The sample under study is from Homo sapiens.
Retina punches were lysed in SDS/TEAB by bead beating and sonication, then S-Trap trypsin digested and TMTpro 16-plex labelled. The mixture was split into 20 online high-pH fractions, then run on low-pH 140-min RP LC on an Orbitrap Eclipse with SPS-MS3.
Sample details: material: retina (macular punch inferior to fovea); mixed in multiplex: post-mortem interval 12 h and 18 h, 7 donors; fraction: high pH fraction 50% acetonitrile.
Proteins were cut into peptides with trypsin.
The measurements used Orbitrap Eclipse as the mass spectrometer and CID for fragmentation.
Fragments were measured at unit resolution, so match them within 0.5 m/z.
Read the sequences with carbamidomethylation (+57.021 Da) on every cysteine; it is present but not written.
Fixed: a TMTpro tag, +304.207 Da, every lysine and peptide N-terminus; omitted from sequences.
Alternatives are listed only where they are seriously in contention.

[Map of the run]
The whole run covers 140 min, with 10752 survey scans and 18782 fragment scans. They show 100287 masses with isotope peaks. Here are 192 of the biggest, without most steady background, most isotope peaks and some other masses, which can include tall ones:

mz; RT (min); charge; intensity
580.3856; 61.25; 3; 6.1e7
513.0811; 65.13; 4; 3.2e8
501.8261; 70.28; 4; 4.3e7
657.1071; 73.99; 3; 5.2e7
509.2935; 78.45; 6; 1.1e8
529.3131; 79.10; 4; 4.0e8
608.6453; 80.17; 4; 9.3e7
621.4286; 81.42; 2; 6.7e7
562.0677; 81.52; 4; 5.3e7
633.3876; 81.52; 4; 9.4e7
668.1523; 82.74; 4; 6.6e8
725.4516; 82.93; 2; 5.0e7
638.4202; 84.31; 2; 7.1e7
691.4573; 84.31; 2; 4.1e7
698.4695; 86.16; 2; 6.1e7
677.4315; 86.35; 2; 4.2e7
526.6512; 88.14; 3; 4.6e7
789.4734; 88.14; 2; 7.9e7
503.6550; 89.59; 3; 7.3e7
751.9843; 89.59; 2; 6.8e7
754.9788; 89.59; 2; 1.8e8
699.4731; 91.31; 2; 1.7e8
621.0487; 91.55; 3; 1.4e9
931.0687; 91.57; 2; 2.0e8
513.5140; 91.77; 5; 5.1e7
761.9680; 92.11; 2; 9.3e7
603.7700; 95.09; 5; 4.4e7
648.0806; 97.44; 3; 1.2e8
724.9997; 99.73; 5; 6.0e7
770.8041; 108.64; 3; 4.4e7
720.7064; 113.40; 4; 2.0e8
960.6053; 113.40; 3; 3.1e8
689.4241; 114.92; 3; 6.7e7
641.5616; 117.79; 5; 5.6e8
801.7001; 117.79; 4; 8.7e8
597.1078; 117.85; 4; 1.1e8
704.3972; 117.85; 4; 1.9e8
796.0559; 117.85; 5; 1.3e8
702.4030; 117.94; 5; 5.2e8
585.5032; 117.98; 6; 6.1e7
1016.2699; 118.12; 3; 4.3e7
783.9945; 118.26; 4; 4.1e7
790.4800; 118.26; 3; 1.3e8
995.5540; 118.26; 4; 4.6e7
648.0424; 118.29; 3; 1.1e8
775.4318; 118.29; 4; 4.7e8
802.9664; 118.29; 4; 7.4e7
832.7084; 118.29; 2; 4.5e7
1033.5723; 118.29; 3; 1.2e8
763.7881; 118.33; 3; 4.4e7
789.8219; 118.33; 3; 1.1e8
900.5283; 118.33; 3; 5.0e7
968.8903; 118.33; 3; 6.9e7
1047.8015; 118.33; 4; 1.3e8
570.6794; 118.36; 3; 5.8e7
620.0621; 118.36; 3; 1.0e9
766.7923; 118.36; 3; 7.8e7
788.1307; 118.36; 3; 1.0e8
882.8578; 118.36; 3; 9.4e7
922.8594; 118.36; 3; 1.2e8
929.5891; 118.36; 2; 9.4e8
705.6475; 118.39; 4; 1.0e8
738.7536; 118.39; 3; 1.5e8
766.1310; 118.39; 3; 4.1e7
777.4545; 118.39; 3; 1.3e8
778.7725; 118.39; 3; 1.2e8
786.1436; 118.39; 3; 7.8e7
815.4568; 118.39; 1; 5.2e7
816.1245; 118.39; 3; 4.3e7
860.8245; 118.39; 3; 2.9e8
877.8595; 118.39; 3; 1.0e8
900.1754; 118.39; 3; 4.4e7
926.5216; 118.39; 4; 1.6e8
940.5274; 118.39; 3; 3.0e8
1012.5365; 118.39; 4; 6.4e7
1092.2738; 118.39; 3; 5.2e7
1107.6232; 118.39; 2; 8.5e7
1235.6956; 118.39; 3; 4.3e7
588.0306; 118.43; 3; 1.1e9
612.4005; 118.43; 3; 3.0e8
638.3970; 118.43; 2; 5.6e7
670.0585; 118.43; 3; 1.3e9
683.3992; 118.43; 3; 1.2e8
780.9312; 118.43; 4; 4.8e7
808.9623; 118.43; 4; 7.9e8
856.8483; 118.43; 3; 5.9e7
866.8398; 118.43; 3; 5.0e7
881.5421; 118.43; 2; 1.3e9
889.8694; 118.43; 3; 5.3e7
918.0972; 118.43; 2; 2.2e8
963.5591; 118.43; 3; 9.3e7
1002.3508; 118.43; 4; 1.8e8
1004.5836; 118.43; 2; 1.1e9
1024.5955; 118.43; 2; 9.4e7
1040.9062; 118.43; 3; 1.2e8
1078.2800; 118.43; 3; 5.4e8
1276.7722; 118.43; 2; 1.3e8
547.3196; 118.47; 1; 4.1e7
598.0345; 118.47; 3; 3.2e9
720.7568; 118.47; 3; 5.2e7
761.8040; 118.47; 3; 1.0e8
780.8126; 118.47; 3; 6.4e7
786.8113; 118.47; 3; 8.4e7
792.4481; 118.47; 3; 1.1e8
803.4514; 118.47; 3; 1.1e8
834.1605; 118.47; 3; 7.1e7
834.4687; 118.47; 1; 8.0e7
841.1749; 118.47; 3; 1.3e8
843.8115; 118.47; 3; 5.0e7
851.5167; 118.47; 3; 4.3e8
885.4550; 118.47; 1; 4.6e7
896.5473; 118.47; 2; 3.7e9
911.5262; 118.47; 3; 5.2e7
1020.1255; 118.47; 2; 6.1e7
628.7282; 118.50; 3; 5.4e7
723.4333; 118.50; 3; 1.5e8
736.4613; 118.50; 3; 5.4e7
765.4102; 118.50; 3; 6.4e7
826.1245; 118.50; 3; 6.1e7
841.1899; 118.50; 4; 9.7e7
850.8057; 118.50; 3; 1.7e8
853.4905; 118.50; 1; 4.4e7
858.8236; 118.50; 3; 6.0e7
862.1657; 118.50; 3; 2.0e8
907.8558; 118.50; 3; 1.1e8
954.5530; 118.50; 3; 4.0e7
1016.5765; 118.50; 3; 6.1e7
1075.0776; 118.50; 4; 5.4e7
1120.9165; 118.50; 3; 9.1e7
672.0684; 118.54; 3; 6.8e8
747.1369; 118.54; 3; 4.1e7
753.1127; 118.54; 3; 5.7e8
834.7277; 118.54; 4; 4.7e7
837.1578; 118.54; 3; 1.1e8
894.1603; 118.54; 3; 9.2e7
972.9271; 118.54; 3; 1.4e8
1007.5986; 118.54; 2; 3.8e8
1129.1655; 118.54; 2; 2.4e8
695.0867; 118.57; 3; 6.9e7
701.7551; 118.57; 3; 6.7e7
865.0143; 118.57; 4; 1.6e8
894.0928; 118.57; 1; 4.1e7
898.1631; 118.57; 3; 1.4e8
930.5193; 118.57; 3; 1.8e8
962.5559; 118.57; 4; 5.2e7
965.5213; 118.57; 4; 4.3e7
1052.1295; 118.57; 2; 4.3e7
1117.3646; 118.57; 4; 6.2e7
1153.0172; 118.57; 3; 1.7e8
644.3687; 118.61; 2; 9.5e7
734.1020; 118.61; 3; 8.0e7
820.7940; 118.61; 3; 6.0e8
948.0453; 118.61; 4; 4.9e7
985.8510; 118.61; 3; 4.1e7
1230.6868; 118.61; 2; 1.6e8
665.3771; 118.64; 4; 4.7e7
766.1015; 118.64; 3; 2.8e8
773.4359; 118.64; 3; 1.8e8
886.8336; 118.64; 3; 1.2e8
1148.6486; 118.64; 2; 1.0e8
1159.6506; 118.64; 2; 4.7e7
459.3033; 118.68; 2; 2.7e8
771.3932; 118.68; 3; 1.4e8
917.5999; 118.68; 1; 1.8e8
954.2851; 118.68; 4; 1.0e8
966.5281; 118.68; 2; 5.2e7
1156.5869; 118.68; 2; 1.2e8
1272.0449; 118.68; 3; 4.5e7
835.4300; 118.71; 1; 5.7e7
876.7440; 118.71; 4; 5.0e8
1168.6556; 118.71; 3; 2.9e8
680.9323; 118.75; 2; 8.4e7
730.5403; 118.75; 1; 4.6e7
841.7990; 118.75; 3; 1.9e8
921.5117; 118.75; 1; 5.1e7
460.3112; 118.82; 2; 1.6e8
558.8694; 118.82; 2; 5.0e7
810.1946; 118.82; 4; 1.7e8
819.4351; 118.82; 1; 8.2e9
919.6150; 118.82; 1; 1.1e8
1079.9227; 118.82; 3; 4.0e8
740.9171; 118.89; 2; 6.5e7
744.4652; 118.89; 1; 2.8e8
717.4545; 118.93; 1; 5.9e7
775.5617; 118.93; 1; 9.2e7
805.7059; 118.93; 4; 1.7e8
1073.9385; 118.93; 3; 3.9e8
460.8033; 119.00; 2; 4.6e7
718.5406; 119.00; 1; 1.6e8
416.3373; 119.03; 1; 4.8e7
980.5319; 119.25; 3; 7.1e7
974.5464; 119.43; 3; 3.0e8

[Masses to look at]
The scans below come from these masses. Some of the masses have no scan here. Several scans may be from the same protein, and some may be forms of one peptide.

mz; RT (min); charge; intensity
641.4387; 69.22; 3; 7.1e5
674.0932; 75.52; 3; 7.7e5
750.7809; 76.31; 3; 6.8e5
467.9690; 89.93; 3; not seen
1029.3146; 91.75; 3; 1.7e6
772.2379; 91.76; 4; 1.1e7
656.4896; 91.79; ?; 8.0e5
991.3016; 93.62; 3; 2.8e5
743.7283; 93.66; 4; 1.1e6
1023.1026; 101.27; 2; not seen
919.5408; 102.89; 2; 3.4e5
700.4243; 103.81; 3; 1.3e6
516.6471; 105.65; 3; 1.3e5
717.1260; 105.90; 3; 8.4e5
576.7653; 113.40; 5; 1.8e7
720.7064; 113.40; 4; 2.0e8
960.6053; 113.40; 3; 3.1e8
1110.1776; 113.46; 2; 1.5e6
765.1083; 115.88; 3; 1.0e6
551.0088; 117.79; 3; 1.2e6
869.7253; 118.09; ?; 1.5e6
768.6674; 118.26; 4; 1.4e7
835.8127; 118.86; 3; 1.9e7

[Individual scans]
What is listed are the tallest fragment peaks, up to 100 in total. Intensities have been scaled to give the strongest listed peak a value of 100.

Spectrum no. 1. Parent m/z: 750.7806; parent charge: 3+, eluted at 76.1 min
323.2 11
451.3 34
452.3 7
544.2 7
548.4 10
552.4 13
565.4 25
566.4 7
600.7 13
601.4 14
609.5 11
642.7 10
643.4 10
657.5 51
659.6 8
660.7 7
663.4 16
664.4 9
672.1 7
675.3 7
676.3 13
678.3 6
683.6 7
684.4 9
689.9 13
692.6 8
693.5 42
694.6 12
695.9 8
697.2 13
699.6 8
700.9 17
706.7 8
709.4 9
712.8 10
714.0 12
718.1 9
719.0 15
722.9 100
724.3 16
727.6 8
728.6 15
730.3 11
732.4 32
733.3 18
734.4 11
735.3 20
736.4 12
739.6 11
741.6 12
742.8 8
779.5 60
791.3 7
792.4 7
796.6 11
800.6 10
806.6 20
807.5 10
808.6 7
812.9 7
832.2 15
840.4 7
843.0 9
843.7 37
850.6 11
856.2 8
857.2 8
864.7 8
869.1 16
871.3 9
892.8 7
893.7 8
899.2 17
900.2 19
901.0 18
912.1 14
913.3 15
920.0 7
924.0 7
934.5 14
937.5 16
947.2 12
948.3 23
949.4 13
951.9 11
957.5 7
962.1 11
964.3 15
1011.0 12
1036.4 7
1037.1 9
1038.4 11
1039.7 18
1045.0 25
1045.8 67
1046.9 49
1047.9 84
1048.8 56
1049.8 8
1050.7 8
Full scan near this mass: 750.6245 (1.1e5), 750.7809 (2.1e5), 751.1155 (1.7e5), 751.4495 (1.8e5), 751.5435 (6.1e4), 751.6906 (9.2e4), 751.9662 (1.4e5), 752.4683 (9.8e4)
What it could be: {"KWYNLMIQNK": 0.99}
Protein: Succinate-semialdehyde dehydrogenase, mitochondrial (ALDH5A1, P51649)
Interpreted peaks:
  451.3 y1
  565.4 y2
  693.5 y3
  806.6 y4
  657.5 b5^2
  722.9 b6^2
  779.5 b7^2
  843.7 b8^2
  548.4 y2-NH3
  452.3 y1 isotope
  566.4 y2 isotope
  694.6 y3 isotope
  807.5 y4 isotope

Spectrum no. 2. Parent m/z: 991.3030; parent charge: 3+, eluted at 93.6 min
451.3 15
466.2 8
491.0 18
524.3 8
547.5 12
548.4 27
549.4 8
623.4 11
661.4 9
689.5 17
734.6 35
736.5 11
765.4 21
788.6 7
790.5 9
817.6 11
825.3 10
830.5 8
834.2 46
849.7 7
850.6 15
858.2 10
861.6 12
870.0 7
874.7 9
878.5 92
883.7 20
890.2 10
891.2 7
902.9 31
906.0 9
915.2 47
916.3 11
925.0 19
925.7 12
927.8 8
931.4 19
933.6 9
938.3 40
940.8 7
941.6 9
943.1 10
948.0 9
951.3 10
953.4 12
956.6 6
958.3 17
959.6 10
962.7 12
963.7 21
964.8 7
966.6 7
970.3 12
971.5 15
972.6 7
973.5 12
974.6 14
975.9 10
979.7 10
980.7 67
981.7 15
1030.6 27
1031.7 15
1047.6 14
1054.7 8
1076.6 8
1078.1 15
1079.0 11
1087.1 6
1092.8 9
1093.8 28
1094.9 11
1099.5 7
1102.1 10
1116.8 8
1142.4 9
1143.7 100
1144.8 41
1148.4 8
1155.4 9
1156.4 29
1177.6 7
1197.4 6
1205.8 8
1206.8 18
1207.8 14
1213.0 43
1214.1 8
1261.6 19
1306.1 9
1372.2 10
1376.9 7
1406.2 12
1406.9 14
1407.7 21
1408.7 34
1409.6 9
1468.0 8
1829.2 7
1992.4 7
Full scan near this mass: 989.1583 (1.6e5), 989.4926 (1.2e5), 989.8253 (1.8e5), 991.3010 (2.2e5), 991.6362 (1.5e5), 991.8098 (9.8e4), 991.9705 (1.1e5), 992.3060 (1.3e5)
What it could be: {"VTIAQGGVLPNIQAVLLPKK": 0.99}
Protein: Histone H2AX (H2AX, P16104) (or a close relative)
Interpreted peaks:
  451.3 y1
  980.7 y3
  491.0 y3^2
  1093.8 y4
  547.5 y4^2
  1206.8 y5
  1306.1 y6
  1376.9 y7
  1829.2 y11
  915.2 y11^2
  1078.1 y15^2
  1142.4 y16^2
  1177.6 y17^2
  689.5 b4
  817.6 b5
  1030.6 b8
  1143.7 b9
  1468.0 b12
  734.6 b12^2
  834.2 b14^2
  1992.4 b17
  1261.6 b19^2
  962.7 y3-H2O
  963.7 y3-NH3
  874.7 b15-H2O^2 or b6
  883.7 y2 or b15^2
  964.8 y3-NH3 isotope
  981.7 y3 isotope
  1031.7 b8 isotope
  1094.9 y4 isotope
  1144.8 b9 isotope
  1207.8 y5 isotope

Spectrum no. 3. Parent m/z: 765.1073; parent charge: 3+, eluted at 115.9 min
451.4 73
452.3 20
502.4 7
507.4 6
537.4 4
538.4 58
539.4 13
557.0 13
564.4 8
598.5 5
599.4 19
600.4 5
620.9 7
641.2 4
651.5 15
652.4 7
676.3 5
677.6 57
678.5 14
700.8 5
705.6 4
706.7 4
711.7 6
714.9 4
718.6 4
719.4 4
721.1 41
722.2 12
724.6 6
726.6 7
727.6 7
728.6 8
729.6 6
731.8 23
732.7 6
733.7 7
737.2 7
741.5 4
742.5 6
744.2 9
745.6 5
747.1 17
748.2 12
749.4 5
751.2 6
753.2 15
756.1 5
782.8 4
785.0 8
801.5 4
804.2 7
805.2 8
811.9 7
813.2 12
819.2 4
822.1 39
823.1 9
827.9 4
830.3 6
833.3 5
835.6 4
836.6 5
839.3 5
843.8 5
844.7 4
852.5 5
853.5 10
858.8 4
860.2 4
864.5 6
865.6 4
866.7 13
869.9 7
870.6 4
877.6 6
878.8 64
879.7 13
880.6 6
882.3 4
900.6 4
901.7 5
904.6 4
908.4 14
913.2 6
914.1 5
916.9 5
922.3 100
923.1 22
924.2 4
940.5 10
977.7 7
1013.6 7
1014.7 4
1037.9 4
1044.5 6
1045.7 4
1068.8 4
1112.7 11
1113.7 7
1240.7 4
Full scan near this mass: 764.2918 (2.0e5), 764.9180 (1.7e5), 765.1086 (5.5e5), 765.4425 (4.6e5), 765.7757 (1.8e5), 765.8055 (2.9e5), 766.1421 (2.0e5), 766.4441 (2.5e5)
What it could be: {"FFPFGLVQLSSDLSK": 0.99}
Protein: Sialate O-acetylesterase (SIAE, Q9HAT2)
Interpreted peaks:
  451.4 y1
  538.4 y2
  651.5 y3
  853.5 y5
  940.5 y6
  599.4 b2
  900.6 b5
  1013.6 b6
  1112.7 b7
  557.0 b7^2
  1240.7 b8
  677.6 b9^2
  721.1 b10^2
  822.1 b12^2
  878.8 b13^2
  922.3 b14^2
  835.6 y5-H2O
  813.2 b12-H2O^2
  539.4 y2 isotope
  600.4 b2 isotope
  652.4 y3 isotope
  1014.7 b6 isotope
  1113.7 b7 isotope

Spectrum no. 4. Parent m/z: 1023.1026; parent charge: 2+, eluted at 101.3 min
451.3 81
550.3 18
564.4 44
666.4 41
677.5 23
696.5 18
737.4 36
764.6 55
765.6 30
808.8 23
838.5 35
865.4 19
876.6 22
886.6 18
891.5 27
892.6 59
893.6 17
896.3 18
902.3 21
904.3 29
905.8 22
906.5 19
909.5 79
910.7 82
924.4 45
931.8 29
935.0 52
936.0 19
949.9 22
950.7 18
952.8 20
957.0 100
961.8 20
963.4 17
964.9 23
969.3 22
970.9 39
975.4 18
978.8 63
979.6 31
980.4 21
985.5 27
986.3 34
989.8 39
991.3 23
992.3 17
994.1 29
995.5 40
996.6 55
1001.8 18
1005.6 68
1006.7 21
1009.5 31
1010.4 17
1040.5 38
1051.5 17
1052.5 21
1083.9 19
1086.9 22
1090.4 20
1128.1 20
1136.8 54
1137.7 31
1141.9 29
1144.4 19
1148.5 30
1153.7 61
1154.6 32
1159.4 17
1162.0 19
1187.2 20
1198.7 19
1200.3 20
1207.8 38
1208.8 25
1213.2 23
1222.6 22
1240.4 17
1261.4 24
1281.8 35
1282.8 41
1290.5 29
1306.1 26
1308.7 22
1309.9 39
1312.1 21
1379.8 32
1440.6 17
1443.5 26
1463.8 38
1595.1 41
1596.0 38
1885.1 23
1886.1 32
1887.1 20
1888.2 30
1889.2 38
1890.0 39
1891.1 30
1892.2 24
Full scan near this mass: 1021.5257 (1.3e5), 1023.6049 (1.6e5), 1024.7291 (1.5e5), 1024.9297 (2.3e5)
What it could be: {"PTYATAMLQSLLK": 0.99}
Protein: Unconventional myosin-VI (MYO6, Q9UM54)
Interpreted peaks:
  451.3 y1
  564.4 y2
  677.5 y3
  764.6 y4
  892.6 y5
  1005.6 y6
  1136.8 y7
  1207.8 y8
  1308.7 y9
  1379.8 y10
  666.4 b3
  737.4 b4
  838.5 b5
  909.5 b6
  1040.5 b7
  1153.7 b8
  1281.8 b9
  1595.1 b12
  891.5 b6-H2O
  1463.8 b11-H2O
  765.6 y4 isotope
  893.6 y5 isotope
  1006.7 y6 isotope
  1137.7 y7 isotope
  1154.6 b8 isotope
  1208.8 y8 isotope
  1596.0 b12 isotope

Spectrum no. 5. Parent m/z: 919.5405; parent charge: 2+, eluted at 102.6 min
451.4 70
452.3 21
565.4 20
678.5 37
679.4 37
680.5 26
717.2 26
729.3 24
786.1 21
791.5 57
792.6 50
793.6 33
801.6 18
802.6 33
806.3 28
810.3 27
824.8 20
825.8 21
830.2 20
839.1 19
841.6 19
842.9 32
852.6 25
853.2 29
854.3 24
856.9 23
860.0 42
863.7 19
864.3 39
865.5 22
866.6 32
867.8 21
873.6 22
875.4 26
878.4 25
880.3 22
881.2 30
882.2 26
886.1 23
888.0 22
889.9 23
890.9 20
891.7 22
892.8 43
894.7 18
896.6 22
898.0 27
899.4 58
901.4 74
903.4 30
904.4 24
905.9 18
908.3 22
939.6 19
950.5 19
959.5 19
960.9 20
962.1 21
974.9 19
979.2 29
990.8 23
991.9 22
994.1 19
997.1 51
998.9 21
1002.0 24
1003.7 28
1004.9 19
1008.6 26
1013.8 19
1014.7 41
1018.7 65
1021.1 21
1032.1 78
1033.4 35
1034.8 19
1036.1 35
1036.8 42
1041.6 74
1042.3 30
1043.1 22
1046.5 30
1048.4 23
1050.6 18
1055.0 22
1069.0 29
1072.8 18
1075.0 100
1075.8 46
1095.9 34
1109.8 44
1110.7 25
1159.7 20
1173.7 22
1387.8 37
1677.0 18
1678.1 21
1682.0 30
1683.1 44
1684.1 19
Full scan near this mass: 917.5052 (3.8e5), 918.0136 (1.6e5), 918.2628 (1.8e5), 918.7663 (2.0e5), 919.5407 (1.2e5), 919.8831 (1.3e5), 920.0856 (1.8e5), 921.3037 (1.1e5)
What it could be: {"GVFAIFGLYDK": 0.90}
Protein: Glutamate receptor 4 (GRIA4, P48058)
Interpreted peaks:
  451.4 y1
  729.3 y3
  899.4 y5
  1046.5 y6
  1159.7 y7
  679.4 b4
  939.6 b6
  1109.8 b8
  1387.8 b10
  452.3 y1 isotope
  1110.7 b8 isotope

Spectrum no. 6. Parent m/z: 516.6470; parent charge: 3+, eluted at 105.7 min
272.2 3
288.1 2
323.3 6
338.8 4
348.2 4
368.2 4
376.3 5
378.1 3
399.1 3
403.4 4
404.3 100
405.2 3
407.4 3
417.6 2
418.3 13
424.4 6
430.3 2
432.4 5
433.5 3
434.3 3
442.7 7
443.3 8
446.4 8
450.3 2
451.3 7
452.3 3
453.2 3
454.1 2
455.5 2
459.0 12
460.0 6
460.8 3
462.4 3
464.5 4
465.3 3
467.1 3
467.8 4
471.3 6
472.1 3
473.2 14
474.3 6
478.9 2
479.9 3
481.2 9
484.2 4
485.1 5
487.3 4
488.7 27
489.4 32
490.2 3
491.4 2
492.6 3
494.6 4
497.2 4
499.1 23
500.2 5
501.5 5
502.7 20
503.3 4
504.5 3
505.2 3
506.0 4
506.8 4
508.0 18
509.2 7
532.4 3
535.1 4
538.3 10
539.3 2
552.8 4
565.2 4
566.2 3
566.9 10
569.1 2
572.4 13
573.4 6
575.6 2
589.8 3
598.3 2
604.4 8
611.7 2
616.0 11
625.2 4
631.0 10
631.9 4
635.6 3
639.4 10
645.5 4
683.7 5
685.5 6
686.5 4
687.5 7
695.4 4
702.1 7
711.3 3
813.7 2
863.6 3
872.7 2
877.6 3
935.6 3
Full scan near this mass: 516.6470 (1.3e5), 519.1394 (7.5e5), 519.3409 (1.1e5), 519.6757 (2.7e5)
What it could be: {"SIVMQIVNALR": 0.90}
Protein: Serine/threonine-protein kinase tousled-like 1 (TLK1, Q9UKI8)
Interpreted peaks:
  288.1 y2
  473.2 y4
  572.4 y5
  685.5 y6
  604.4 b3
  863.6 b5
  488.7 b6^2
  538.3 b7^2
  631.0 b9^2
  474.3 y4 isotope
  573.4 y5 isotope

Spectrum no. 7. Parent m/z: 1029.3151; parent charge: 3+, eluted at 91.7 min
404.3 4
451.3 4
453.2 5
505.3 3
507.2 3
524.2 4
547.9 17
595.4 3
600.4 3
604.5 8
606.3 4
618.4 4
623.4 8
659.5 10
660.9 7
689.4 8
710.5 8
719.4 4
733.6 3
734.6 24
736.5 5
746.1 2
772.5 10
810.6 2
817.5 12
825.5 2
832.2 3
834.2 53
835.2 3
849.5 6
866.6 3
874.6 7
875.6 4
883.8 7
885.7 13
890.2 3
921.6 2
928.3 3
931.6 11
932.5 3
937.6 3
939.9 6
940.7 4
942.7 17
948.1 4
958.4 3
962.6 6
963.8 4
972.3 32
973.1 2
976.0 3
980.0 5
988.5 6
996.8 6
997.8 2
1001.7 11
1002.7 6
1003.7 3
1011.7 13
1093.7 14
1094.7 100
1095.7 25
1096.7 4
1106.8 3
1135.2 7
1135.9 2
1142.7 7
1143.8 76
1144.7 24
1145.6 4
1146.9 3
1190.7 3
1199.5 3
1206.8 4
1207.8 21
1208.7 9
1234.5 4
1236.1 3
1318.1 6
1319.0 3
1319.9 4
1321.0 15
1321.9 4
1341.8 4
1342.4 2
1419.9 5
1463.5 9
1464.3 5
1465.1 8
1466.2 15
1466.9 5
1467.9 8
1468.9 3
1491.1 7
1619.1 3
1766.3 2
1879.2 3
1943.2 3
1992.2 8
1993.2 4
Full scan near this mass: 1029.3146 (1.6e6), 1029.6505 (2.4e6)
Against scan 2, this peptide measures about 114.04 Da heavier. Recurring here: that scan's y1, y4 and y5. Shifted by that mass, divided by the ion's charge: that scan's b5 to 931.6 (b7 here), y17^2 to 1234.5 (y18^2 here).
What it could be: {"GGVTIAQGGVLPNIQAVLLPKK": 0.90}
Protein: Histone H2AX (H2AX, P16104) (or a close relative)
Interpreted peaks:
  451.3 y1
  883.8 y2
  1093.7 y4
  1206.8 y5
  1234.5 y18^2
  931.6 b7
  988.5 b8
  940.7 b17^2
  932.5 b7 isotope

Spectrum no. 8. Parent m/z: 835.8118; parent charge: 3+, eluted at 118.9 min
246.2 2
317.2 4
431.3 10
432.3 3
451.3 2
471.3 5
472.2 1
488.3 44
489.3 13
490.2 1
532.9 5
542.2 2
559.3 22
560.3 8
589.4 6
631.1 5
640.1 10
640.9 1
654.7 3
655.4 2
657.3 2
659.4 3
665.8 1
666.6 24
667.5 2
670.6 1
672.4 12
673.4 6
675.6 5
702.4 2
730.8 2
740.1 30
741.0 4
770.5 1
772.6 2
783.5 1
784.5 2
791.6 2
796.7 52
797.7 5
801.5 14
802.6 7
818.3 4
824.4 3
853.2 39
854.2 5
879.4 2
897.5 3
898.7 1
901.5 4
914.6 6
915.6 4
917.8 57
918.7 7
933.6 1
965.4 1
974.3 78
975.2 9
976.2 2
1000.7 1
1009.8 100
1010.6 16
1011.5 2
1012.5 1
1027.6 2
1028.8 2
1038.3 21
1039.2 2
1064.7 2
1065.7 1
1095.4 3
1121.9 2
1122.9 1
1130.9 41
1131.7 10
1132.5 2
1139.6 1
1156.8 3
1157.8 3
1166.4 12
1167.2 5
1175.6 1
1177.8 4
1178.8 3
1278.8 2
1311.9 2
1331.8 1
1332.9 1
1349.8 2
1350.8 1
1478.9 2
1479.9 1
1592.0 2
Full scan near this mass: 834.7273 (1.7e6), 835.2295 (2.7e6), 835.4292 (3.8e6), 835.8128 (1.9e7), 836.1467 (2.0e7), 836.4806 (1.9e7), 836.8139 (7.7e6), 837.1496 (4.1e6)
What it could be: {"LAAVLEYLTAEILELAGNAAR": 0.99}
Protein: Histone H2AX (H2AX, P16104) (or a close relative)
Interpreted peaks:
  317.2 y3
  431.3 y4
  488.3 y5
  559.3 y6
  672.4 y7
  801.5 y8
  914.6 y9
  1027.6 y10
  1156.8 y11
  659.4 b4
  772.6 b5
  901.5 b6
  1064.7 b7
  1177.8 b8
  1278.8 b9
  640.1 b9^2
  1349.8 b10
  675.6 b10^2
  1478.9 b11
  740.1 b11^2
  796.7 b12^2
  853.2 b13^2
  917.8 b14^2
  974.3 b15^2
  1009.8 b16^2
  1038.3 b17^2
  1095.4 b18^2
  1130.9 b19^2
  1166.4 b20^2
  655.4 y7-NH3
  897.5 y9-NH3
  666.6 b10-H2O^2
  432.3 y4 isotope
  673.4 y7 isotope
  802.6 y8 isotope
  898.7 y9-NH3 isotope
  915.6 y9 isotope
  1065.7 b7 isotope
  1178.8 b8 isotope
  1350.8 b10 isotope
  1479.9 b11 isotope

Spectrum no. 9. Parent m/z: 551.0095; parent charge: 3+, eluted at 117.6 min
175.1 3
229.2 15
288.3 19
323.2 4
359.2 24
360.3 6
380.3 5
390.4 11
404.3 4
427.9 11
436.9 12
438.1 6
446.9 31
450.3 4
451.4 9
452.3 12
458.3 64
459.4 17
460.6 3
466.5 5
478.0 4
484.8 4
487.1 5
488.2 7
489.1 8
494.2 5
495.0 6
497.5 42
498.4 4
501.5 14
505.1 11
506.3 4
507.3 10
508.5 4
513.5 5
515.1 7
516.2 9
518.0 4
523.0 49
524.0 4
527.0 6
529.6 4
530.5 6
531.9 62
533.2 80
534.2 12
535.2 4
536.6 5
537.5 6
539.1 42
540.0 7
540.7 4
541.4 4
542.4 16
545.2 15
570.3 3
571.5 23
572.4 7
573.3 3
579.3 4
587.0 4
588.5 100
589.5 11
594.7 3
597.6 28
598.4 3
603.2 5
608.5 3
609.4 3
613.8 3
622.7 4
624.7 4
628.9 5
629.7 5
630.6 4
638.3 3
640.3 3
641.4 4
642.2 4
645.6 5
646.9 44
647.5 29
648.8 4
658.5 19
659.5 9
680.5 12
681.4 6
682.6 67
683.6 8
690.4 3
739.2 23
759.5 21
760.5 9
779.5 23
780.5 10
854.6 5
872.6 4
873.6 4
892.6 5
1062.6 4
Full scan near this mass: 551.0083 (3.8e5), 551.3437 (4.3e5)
What it could be: {"LDFVLTSLVALR": 0.99}
Protein: Regulator of microtubule dynamics protein 3 (RMDN3, Q96TC7)
Interpreted peaks:
  175.1 y1
  288.3 y2
  359.2 y3
  458.3 y4
  571.5 y5
  658.5 y6
  759.5 y7
  380.3 y7^2
  872.6 y8
  436.9 y8^2
  680.5 b3
  779.5 b4
  892.6 b5
  446.9 b5^2
  497.5 b6^2
  597.6 b8^2
  646.9 b9^2
  682.6 b10^2
  739.2 b11^2
  427.9 y8-H2O^2
  1062.6 b7-H2O
  531.9 b7-H2O^2
  588.5 b8-H2O^2
  390.4 a1
  545.2 precursor-H2O^3
  360.3 y3 isotope
  459.4 y4 isotope
  572.4 y5 isotope
  659.5 y6 isotope
  681.4 b3 isotope
  760.5 y7 isotope
  780.5 b4 isotope

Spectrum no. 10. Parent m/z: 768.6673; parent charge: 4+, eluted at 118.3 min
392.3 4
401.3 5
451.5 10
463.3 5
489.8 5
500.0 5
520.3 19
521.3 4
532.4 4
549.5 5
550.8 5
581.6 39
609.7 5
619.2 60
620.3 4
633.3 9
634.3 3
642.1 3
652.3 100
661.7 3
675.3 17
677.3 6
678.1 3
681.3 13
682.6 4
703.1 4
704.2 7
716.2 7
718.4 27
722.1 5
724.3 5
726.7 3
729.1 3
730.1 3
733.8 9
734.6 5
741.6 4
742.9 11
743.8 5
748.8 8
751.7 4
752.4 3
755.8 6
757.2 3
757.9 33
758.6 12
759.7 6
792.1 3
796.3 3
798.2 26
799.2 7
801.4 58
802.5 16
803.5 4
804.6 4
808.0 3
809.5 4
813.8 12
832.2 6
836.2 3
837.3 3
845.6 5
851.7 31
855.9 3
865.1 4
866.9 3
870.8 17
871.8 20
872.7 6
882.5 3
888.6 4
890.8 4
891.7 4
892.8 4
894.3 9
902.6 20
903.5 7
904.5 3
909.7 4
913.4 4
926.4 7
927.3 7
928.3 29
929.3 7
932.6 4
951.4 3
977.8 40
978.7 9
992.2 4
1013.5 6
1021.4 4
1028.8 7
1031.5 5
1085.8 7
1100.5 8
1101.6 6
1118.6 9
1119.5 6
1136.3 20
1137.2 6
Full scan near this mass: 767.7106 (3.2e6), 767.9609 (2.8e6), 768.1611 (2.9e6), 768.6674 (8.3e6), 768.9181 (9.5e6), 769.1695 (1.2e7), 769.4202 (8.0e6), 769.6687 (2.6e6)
What it could be: {"VVVCHVVGQAIQFLVSETPALGAGCR": 0.99}
Protein: C2 domain-containing protein 2 (C2CD2, Q9Y426)
Interpreted peaks:
  392.3 y3
  463.3 y4
  520.3 y5
  633.3 y6
  801.4 y8
  902.6 y9
  1031.5 y10
  1118.6 y11
  733.8 b11^2
  798.2 b12^2
  871.8 b13^2
  928.3 b14^2
  977.8 b15^2
  1136.3 b18^2
  1100.5 y11-H2O
  521.3 y5 isotope
  634.3 y6 isotope
  802.5 y8 isotope
  903.5 y9 isotope
  1119.5 y11 isotope

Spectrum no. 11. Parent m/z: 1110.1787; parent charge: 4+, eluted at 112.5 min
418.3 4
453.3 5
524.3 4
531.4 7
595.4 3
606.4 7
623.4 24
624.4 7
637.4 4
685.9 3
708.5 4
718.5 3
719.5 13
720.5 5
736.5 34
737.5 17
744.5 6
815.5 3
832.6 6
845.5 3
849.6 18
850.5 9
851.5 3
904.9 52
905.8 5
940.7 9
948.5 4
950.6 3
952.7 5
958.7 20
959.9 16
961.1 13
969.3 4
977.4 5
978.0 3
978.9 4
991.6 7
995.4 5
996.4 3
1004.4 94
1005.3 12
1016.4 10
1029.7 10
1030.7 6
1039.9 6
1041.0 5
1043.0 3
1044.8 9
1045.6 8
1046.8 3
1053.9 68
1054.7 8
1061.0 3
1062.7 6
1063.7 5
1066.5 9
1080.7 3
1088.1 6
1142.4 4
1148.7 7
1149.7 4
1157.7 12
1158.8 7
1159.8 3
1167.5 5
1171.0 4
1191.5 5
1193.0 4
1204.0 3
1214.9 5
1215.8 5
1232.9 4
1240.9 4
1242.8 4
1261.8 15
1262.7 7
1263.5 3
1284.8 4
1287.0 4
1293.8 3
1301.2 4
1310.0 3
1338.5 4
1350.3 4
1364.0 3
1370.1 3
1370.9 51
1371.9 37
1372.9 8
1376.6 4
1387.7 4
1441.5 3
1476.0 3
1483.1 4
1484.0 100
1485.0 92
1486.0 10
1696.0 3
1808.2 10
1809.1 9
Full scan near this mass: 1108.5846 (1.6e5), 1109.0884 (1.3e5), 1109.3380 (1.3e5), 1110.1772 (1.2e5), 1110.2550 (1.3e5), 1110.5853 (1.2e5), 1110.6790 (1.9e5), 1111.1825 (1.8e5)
What it could be: {"LLGGVTIAQGGVLPNIQAVLLPKKTSAT[Phospho]VGPK": 0.60, "LLGGVTIAQGGVLPNIQAVLLPKKTS[Phospho]ATVGPK": 0.20, "LLGGVTIAQGGVLPNIQAVLLPKKT[Phospho]SATVGPK": 0.15}
The site of the modification is ambiguous.
Protein: Histone H2AX (H2AX, P16104)
Interpreted peaks for the leading candidate:
  418.3 b1
  744.5 b5
  845.5 b6
  958.7 b7
  1029.7 b8
  1214.9 b10
  1370.9 b12
  1484.0 b13
  1808.2 b16
  904.9 b16^2
  1004.4 b18^2
  1053.9 b19^2
  940.7 b7-H2O
  1044.8 b19-H2O^2
  1157.7 b9 or b21-H2O^2
  959.9 b7 isotope
  1030.7 b8 isotope
  1215.8 b10 isotope
  1371.9 b12 isotope
  1485.0 b13 isotope
  1809.1 b16 isotope

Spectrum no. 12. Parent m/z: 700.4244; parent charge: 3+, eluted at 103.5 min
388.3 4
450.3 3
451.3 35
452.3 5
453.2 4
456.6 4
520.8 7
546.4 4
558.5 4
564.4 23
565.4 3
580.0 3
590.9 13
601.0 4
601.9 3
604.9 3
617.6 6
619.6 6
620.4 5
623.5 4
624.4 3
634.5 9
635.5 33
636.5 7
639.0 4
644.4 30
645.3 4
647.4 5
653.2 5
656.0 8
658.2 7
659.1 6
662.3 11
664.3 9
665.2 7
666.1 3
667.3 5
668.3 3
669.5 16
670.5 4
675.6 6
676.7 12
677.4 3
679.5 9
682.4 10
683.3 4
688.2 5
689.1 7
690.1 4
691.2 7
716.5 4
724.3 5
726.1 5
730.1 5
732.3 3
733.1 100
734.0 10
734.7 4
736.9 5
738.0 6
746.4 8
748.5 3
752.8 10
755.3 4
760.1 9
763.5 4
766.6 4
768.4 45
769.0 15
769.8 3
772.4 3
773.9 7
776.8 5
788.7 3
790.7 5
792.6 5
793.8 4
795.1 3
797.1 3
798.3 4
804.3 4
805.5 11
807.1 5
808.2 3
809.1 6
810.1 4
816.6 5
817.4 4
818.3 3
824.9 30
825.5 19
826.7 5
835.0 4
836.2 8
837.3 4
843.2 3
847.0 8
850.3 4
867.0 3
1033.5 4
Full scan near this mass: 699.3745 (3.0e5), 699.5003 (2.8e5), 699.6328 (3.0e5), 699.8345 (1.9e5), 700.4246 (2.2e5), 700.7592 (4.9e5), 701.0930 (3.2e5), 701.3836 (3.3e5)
What it could be: {"MVSAVLQFGNIALK": 0.90}
Protein: Myosin-14 (MYH14, Q7Z406)
Interpreted peaks:
  451.3 y1
  564.4 y2
  635.5 y3
  748.5 y4
  792.6 b5
  590.9 b8^2
  676.7 b10^2
  733.1 b11^2
  768.4 b12^2
  824.9 b13^2
  452.3 y1 isotope
  565.4 y2 isotope
  636.5 y3 isotope

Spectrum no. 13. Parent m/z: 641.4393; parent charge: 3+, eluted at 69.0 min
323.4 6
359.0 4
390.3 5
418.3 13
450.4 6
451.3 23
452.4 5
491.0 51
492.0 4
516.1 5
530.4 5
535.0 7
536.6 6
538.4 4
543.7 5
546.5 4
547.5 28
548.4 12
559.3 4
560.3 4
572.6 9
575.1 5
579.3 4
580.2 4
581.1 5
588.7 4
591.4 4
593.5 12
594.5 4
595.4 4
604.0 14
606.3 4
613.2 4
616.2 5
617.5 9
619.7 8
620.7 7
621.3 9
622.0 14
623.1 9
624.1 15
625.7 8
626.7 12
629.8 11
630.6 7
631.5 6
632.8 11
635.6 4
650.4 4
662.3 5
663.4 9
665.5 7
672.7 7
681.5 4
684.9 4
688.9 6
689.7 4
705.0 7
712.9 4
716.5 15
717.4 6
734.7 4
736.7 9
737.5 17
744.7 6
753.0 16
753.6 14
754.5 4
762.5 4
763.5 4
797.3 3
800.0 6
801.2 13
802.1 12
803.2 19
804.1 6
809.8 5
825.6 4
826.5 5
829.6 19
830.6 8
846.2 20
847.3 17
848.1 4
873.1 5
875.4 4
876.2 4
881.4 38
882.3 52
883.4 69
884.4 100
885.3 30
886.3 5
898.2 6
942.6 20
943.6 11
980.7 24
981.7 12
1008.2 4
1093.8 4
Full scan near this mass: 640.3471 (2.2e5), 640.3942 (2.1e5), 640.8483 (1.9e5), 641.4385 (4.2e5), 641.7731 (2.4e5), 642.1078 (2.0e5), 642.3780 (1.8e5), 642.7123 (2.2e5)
Compared with scan 2, the neutral mass is about 1049.59 Da lighter. Recurring here: scan 2's y1, y3, y3^2, y4 and y4^2. Shifted by that mass, divided by the ion's charge: scan 2's b12 to 418.3 (b1 here), b17 to 942.6 (b6 here), b19^2 to 736.7 (b8^2 here).
What it could be: {"IQAVLLPKK": 0.99}
Protein: Histone H2AX (H2AX, P16104) (or a close relative)
Interpreted peaks:
  451.3 y1
  980.7 y3
  491.0 y3^2
  1093.8 y4
  547.5 y4^2
  604.0 y5^2
  753.0 y8^2
  418.3 b1
  617.5 b3
  716.5 b4
  829.6 b5
  942.6 b6
  736.7 b8^2
  390.3 a1
  452.4 y1 isotope
  717.4 b4 isotope
  830.6 b5 isotope
  943.6 b6 isotope
  981.7 y3 isotope

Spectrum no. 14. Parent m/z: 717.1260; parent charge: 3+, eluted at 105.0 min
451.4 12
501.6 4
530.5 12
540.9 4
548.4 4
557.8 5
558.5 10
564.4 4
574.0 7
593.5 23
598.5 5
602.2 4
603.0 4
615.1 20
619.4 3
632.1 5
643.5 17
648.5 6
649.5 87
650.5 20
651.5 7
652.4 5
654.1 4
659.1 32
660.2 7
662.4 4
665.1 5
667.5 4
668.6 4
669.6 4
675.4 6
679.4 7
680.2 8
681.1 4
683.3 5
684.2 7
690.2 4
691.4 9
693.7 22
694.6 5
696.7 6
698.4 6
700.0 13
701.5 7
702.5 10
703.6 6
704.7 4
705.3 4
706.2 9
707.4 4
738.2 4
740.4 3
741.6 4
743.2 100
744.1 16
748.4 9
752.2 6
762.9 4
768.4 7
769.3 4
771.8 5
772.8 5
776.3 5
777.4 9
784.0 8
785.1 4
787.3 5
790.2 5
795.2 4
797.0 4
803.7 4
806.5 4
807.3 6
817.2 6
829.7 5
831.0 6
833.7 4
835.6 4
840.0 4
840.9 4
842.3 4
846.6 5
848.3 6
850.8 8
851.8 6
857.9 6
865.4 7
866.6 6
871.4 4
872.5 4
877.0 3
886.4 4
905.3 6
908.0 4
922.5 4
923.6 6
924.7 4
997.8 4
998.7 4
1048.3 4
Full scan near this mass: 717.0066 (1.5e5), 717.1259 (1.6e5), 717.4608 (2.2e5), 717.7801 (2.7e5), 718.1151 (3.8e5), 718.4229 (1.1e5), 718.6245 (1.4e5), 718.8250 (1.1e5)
What it could be: {"VAVASAVVLLGPVAFK": 0.75, "something unlisted": 0.25}
Protein: Molybdenum cofactor biosynthesis protein 1 (MOCS1, Q9NZB8), if the peptide is right
Interpreted peaks:
  451.4 y1
  922.5 y6
  691.4 b12^2

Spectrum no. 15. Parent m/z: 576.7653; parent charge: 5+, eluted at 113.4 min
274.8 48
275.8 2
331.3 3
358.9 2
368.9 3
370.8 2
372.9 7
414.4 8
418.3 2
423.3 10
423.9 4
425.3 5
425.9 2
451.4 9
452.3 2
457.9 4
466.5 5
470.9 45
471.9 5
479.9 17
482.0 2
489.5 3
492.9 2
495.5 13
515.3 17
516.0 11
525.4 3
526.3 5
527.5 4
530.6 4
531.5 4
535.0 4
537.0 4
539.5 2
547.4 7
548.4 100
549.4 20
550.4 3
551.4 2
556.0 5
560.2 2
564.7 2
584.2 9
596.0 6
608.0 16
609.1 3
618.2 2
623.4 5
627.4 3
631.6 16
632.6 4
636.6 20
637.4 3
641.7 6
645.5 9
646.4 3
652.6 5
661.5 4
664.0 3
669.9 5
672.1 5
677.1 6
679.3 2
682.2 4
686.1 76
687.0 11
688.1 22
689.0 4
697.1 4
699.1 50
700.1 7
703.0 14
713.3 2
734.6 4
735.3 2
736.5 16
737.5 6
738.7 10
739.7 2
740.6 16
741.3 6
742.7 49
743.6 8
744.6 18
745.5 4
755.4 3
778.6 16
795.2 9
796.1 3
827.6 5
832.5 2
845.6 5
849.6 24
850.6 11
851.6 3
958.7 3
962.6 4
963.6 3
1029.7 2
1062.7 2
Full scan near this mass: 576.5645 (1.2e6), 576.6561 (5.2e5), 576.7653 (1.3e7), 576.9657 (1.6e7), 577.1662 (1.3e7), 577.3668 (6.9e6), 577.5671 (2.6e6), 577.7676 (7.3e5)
What it could be: {"LLGGVTIAQGGVLPNIQAVLLPK": 0.99}
Protein: Histone H2AX (H2AX, P16104) (or a close relative)
Interpreted peaks:
  451.4 y1
  548.4 y2
  274.8 y2^2
  661.5 y3
  699.1 y10^2
  418.3 b1
  645.5 b4
  744.6 b5
  845.6 b6
  958.7 b7
  479.9 b7^2
  1029.7 b8
  608.0 b10^2
  636.6 b11^2
  686.1 b12^2
  742.7 b13^2
  452.3 y1 isotope
  549.4 y2 isotope
  646.4 b4 isotope
  745.5 b5 isotope

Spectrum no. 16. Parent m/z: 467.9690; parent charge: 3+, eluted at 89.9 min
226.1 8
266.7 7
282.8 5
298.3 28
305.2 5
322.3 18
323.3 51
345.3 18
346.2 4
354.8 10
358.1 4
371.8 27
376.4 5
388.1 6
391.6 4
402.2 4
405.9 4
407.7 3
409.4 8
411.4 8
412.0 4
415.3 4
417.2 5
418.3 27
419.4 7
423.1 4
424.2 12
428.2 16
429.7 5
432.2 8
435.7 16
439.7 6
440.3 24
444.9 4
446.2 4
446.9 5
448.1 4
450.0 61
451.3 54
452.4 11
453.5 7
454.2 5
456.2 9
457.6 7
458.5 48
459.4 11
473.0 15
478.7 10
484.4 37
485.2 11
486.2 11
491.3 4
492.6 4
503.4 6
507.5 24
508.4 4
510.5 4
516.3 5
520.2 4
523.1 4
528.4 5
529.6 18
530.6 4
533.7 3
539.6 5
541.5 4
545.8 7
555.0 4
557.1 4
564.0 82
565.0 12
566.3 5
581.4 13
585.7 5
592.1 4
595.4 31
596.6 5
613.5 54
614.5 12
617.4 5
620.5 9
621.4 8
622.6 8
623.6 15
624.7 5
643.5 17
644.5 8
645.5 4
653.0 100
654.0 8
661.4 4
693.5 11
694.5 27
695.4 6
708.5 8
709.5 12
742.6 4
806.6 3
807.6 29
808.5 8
What it could be: {"YLLLHLLGR": 0.99}
Protein: Serine/threonine-protein kinase tousled-like 1 (TLK1, Q9UKI8) (or a close relative)
Interpreted peaks:
  345.3 y3
  458.5 y4
  595.4 y5
  298.3 y5^2
  708.5 y6
  354.8 y6^2
  581.4 b2
  694.5 b3
  807.6 b4
  473.0 b5^2
  529.6 b6^2
  440.3 a1
  459.4 y4 isotope
  596.6 y5 isotope
  695.4 b3 isotope
  808.5 b4 isotope

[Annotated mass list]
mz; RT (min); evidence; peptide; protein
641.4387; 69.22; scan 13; IQAVLLPKK; H2AX (or a close relative)
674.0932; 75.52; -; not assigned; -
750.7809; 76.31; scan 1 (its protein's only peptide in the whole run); KWYNLMIQNK; ALDH5A1 (rests on one peptide)
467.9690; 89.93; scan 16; YLLLHLLGR; TLK1 (or a close relative)
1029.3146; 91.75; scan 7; GGVTIAQGGVLPNIQAVLLPKK; H2AX (or a close relative)
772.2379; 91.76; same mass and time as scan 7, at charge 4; GGVTIAQGGVLPNIQAVLLPKK; H2AX (or a close relative)
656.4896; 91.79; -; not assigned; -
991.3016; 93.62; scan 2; VTIAQGGVLPNIQAVLLPKK; H2AX (or a close relative)
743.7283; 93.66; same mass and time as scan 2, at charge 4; VTIAQGGVLPNIQAVLLPKK; H2AX (or a close relative)
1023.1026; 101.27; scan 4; PTYATAMLQSLLK; MYO6
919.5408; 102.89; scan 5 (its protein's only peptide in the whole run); GVFAIFGLYDK; GRIA4 (rests on one peptide)
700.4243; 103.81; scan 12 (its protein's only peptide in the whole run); MVSAVLQFGNIALK; MYH14 (rests on one peptide)
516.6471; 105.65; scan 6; SIVMQIVNALR; TLK1
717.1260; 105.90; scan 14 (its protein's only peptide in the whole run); VAVASAVVLLGPVAFK (uncertain); MOCS1, if the peptide is right (rests on one peptide)
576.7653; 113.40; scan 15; LLGGVTIAQGGVLPNIQAVLLPK; H2AX (or a close relative)
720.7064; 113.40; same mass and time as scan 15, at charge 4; LLGGVTIAQGGVLPNIQAVLLPK; H2AX (or a close relative)
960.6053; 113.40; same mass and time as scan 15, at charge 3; LLGGVTIAQGGVLPNIQAVLLPK; H2AX (or a close relative)
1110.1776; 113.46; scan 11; LLGGVTIAQGGVLPNIQAVLLPKKTSAT[Phospho]VGPK (site uncertain); H2AX
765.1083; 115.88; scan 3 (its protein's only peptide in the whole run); FFPFGLVQLSSDLSK; SIAE (rests on one peptide)
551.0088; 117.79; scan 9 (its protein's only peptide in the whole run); LDFVLTSLVALR; RMDN3 (rests on one peptide)
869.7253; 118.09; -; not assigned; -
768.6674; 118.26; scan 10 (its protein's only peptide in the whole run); VVVCHVVGQAIQFLVSETPALGAGCR; C2CD2 (rests on one peptide)
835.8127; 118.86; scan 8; LAAVLEYLTAEILELAGNAAR; H2AX (or a close relative)

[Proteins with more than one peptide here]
- Scans 2, 7, 8, 11, 13 and 15: 6 peptides of Histone H2AX (H2AX, P16104). These scans cover residues 52-72 and 97-128 of its 143 residues. 5 of the peptides could also come from a close relative.
- Scans 6 and 16: 2 peptides of Serine/threonine-protein kinase tousled-like 1 (TLK1, Q9UKI8). These scans cover residues 456-464 and 563-573 of its 766 residues. 1 of the peptides could also come from a close relative.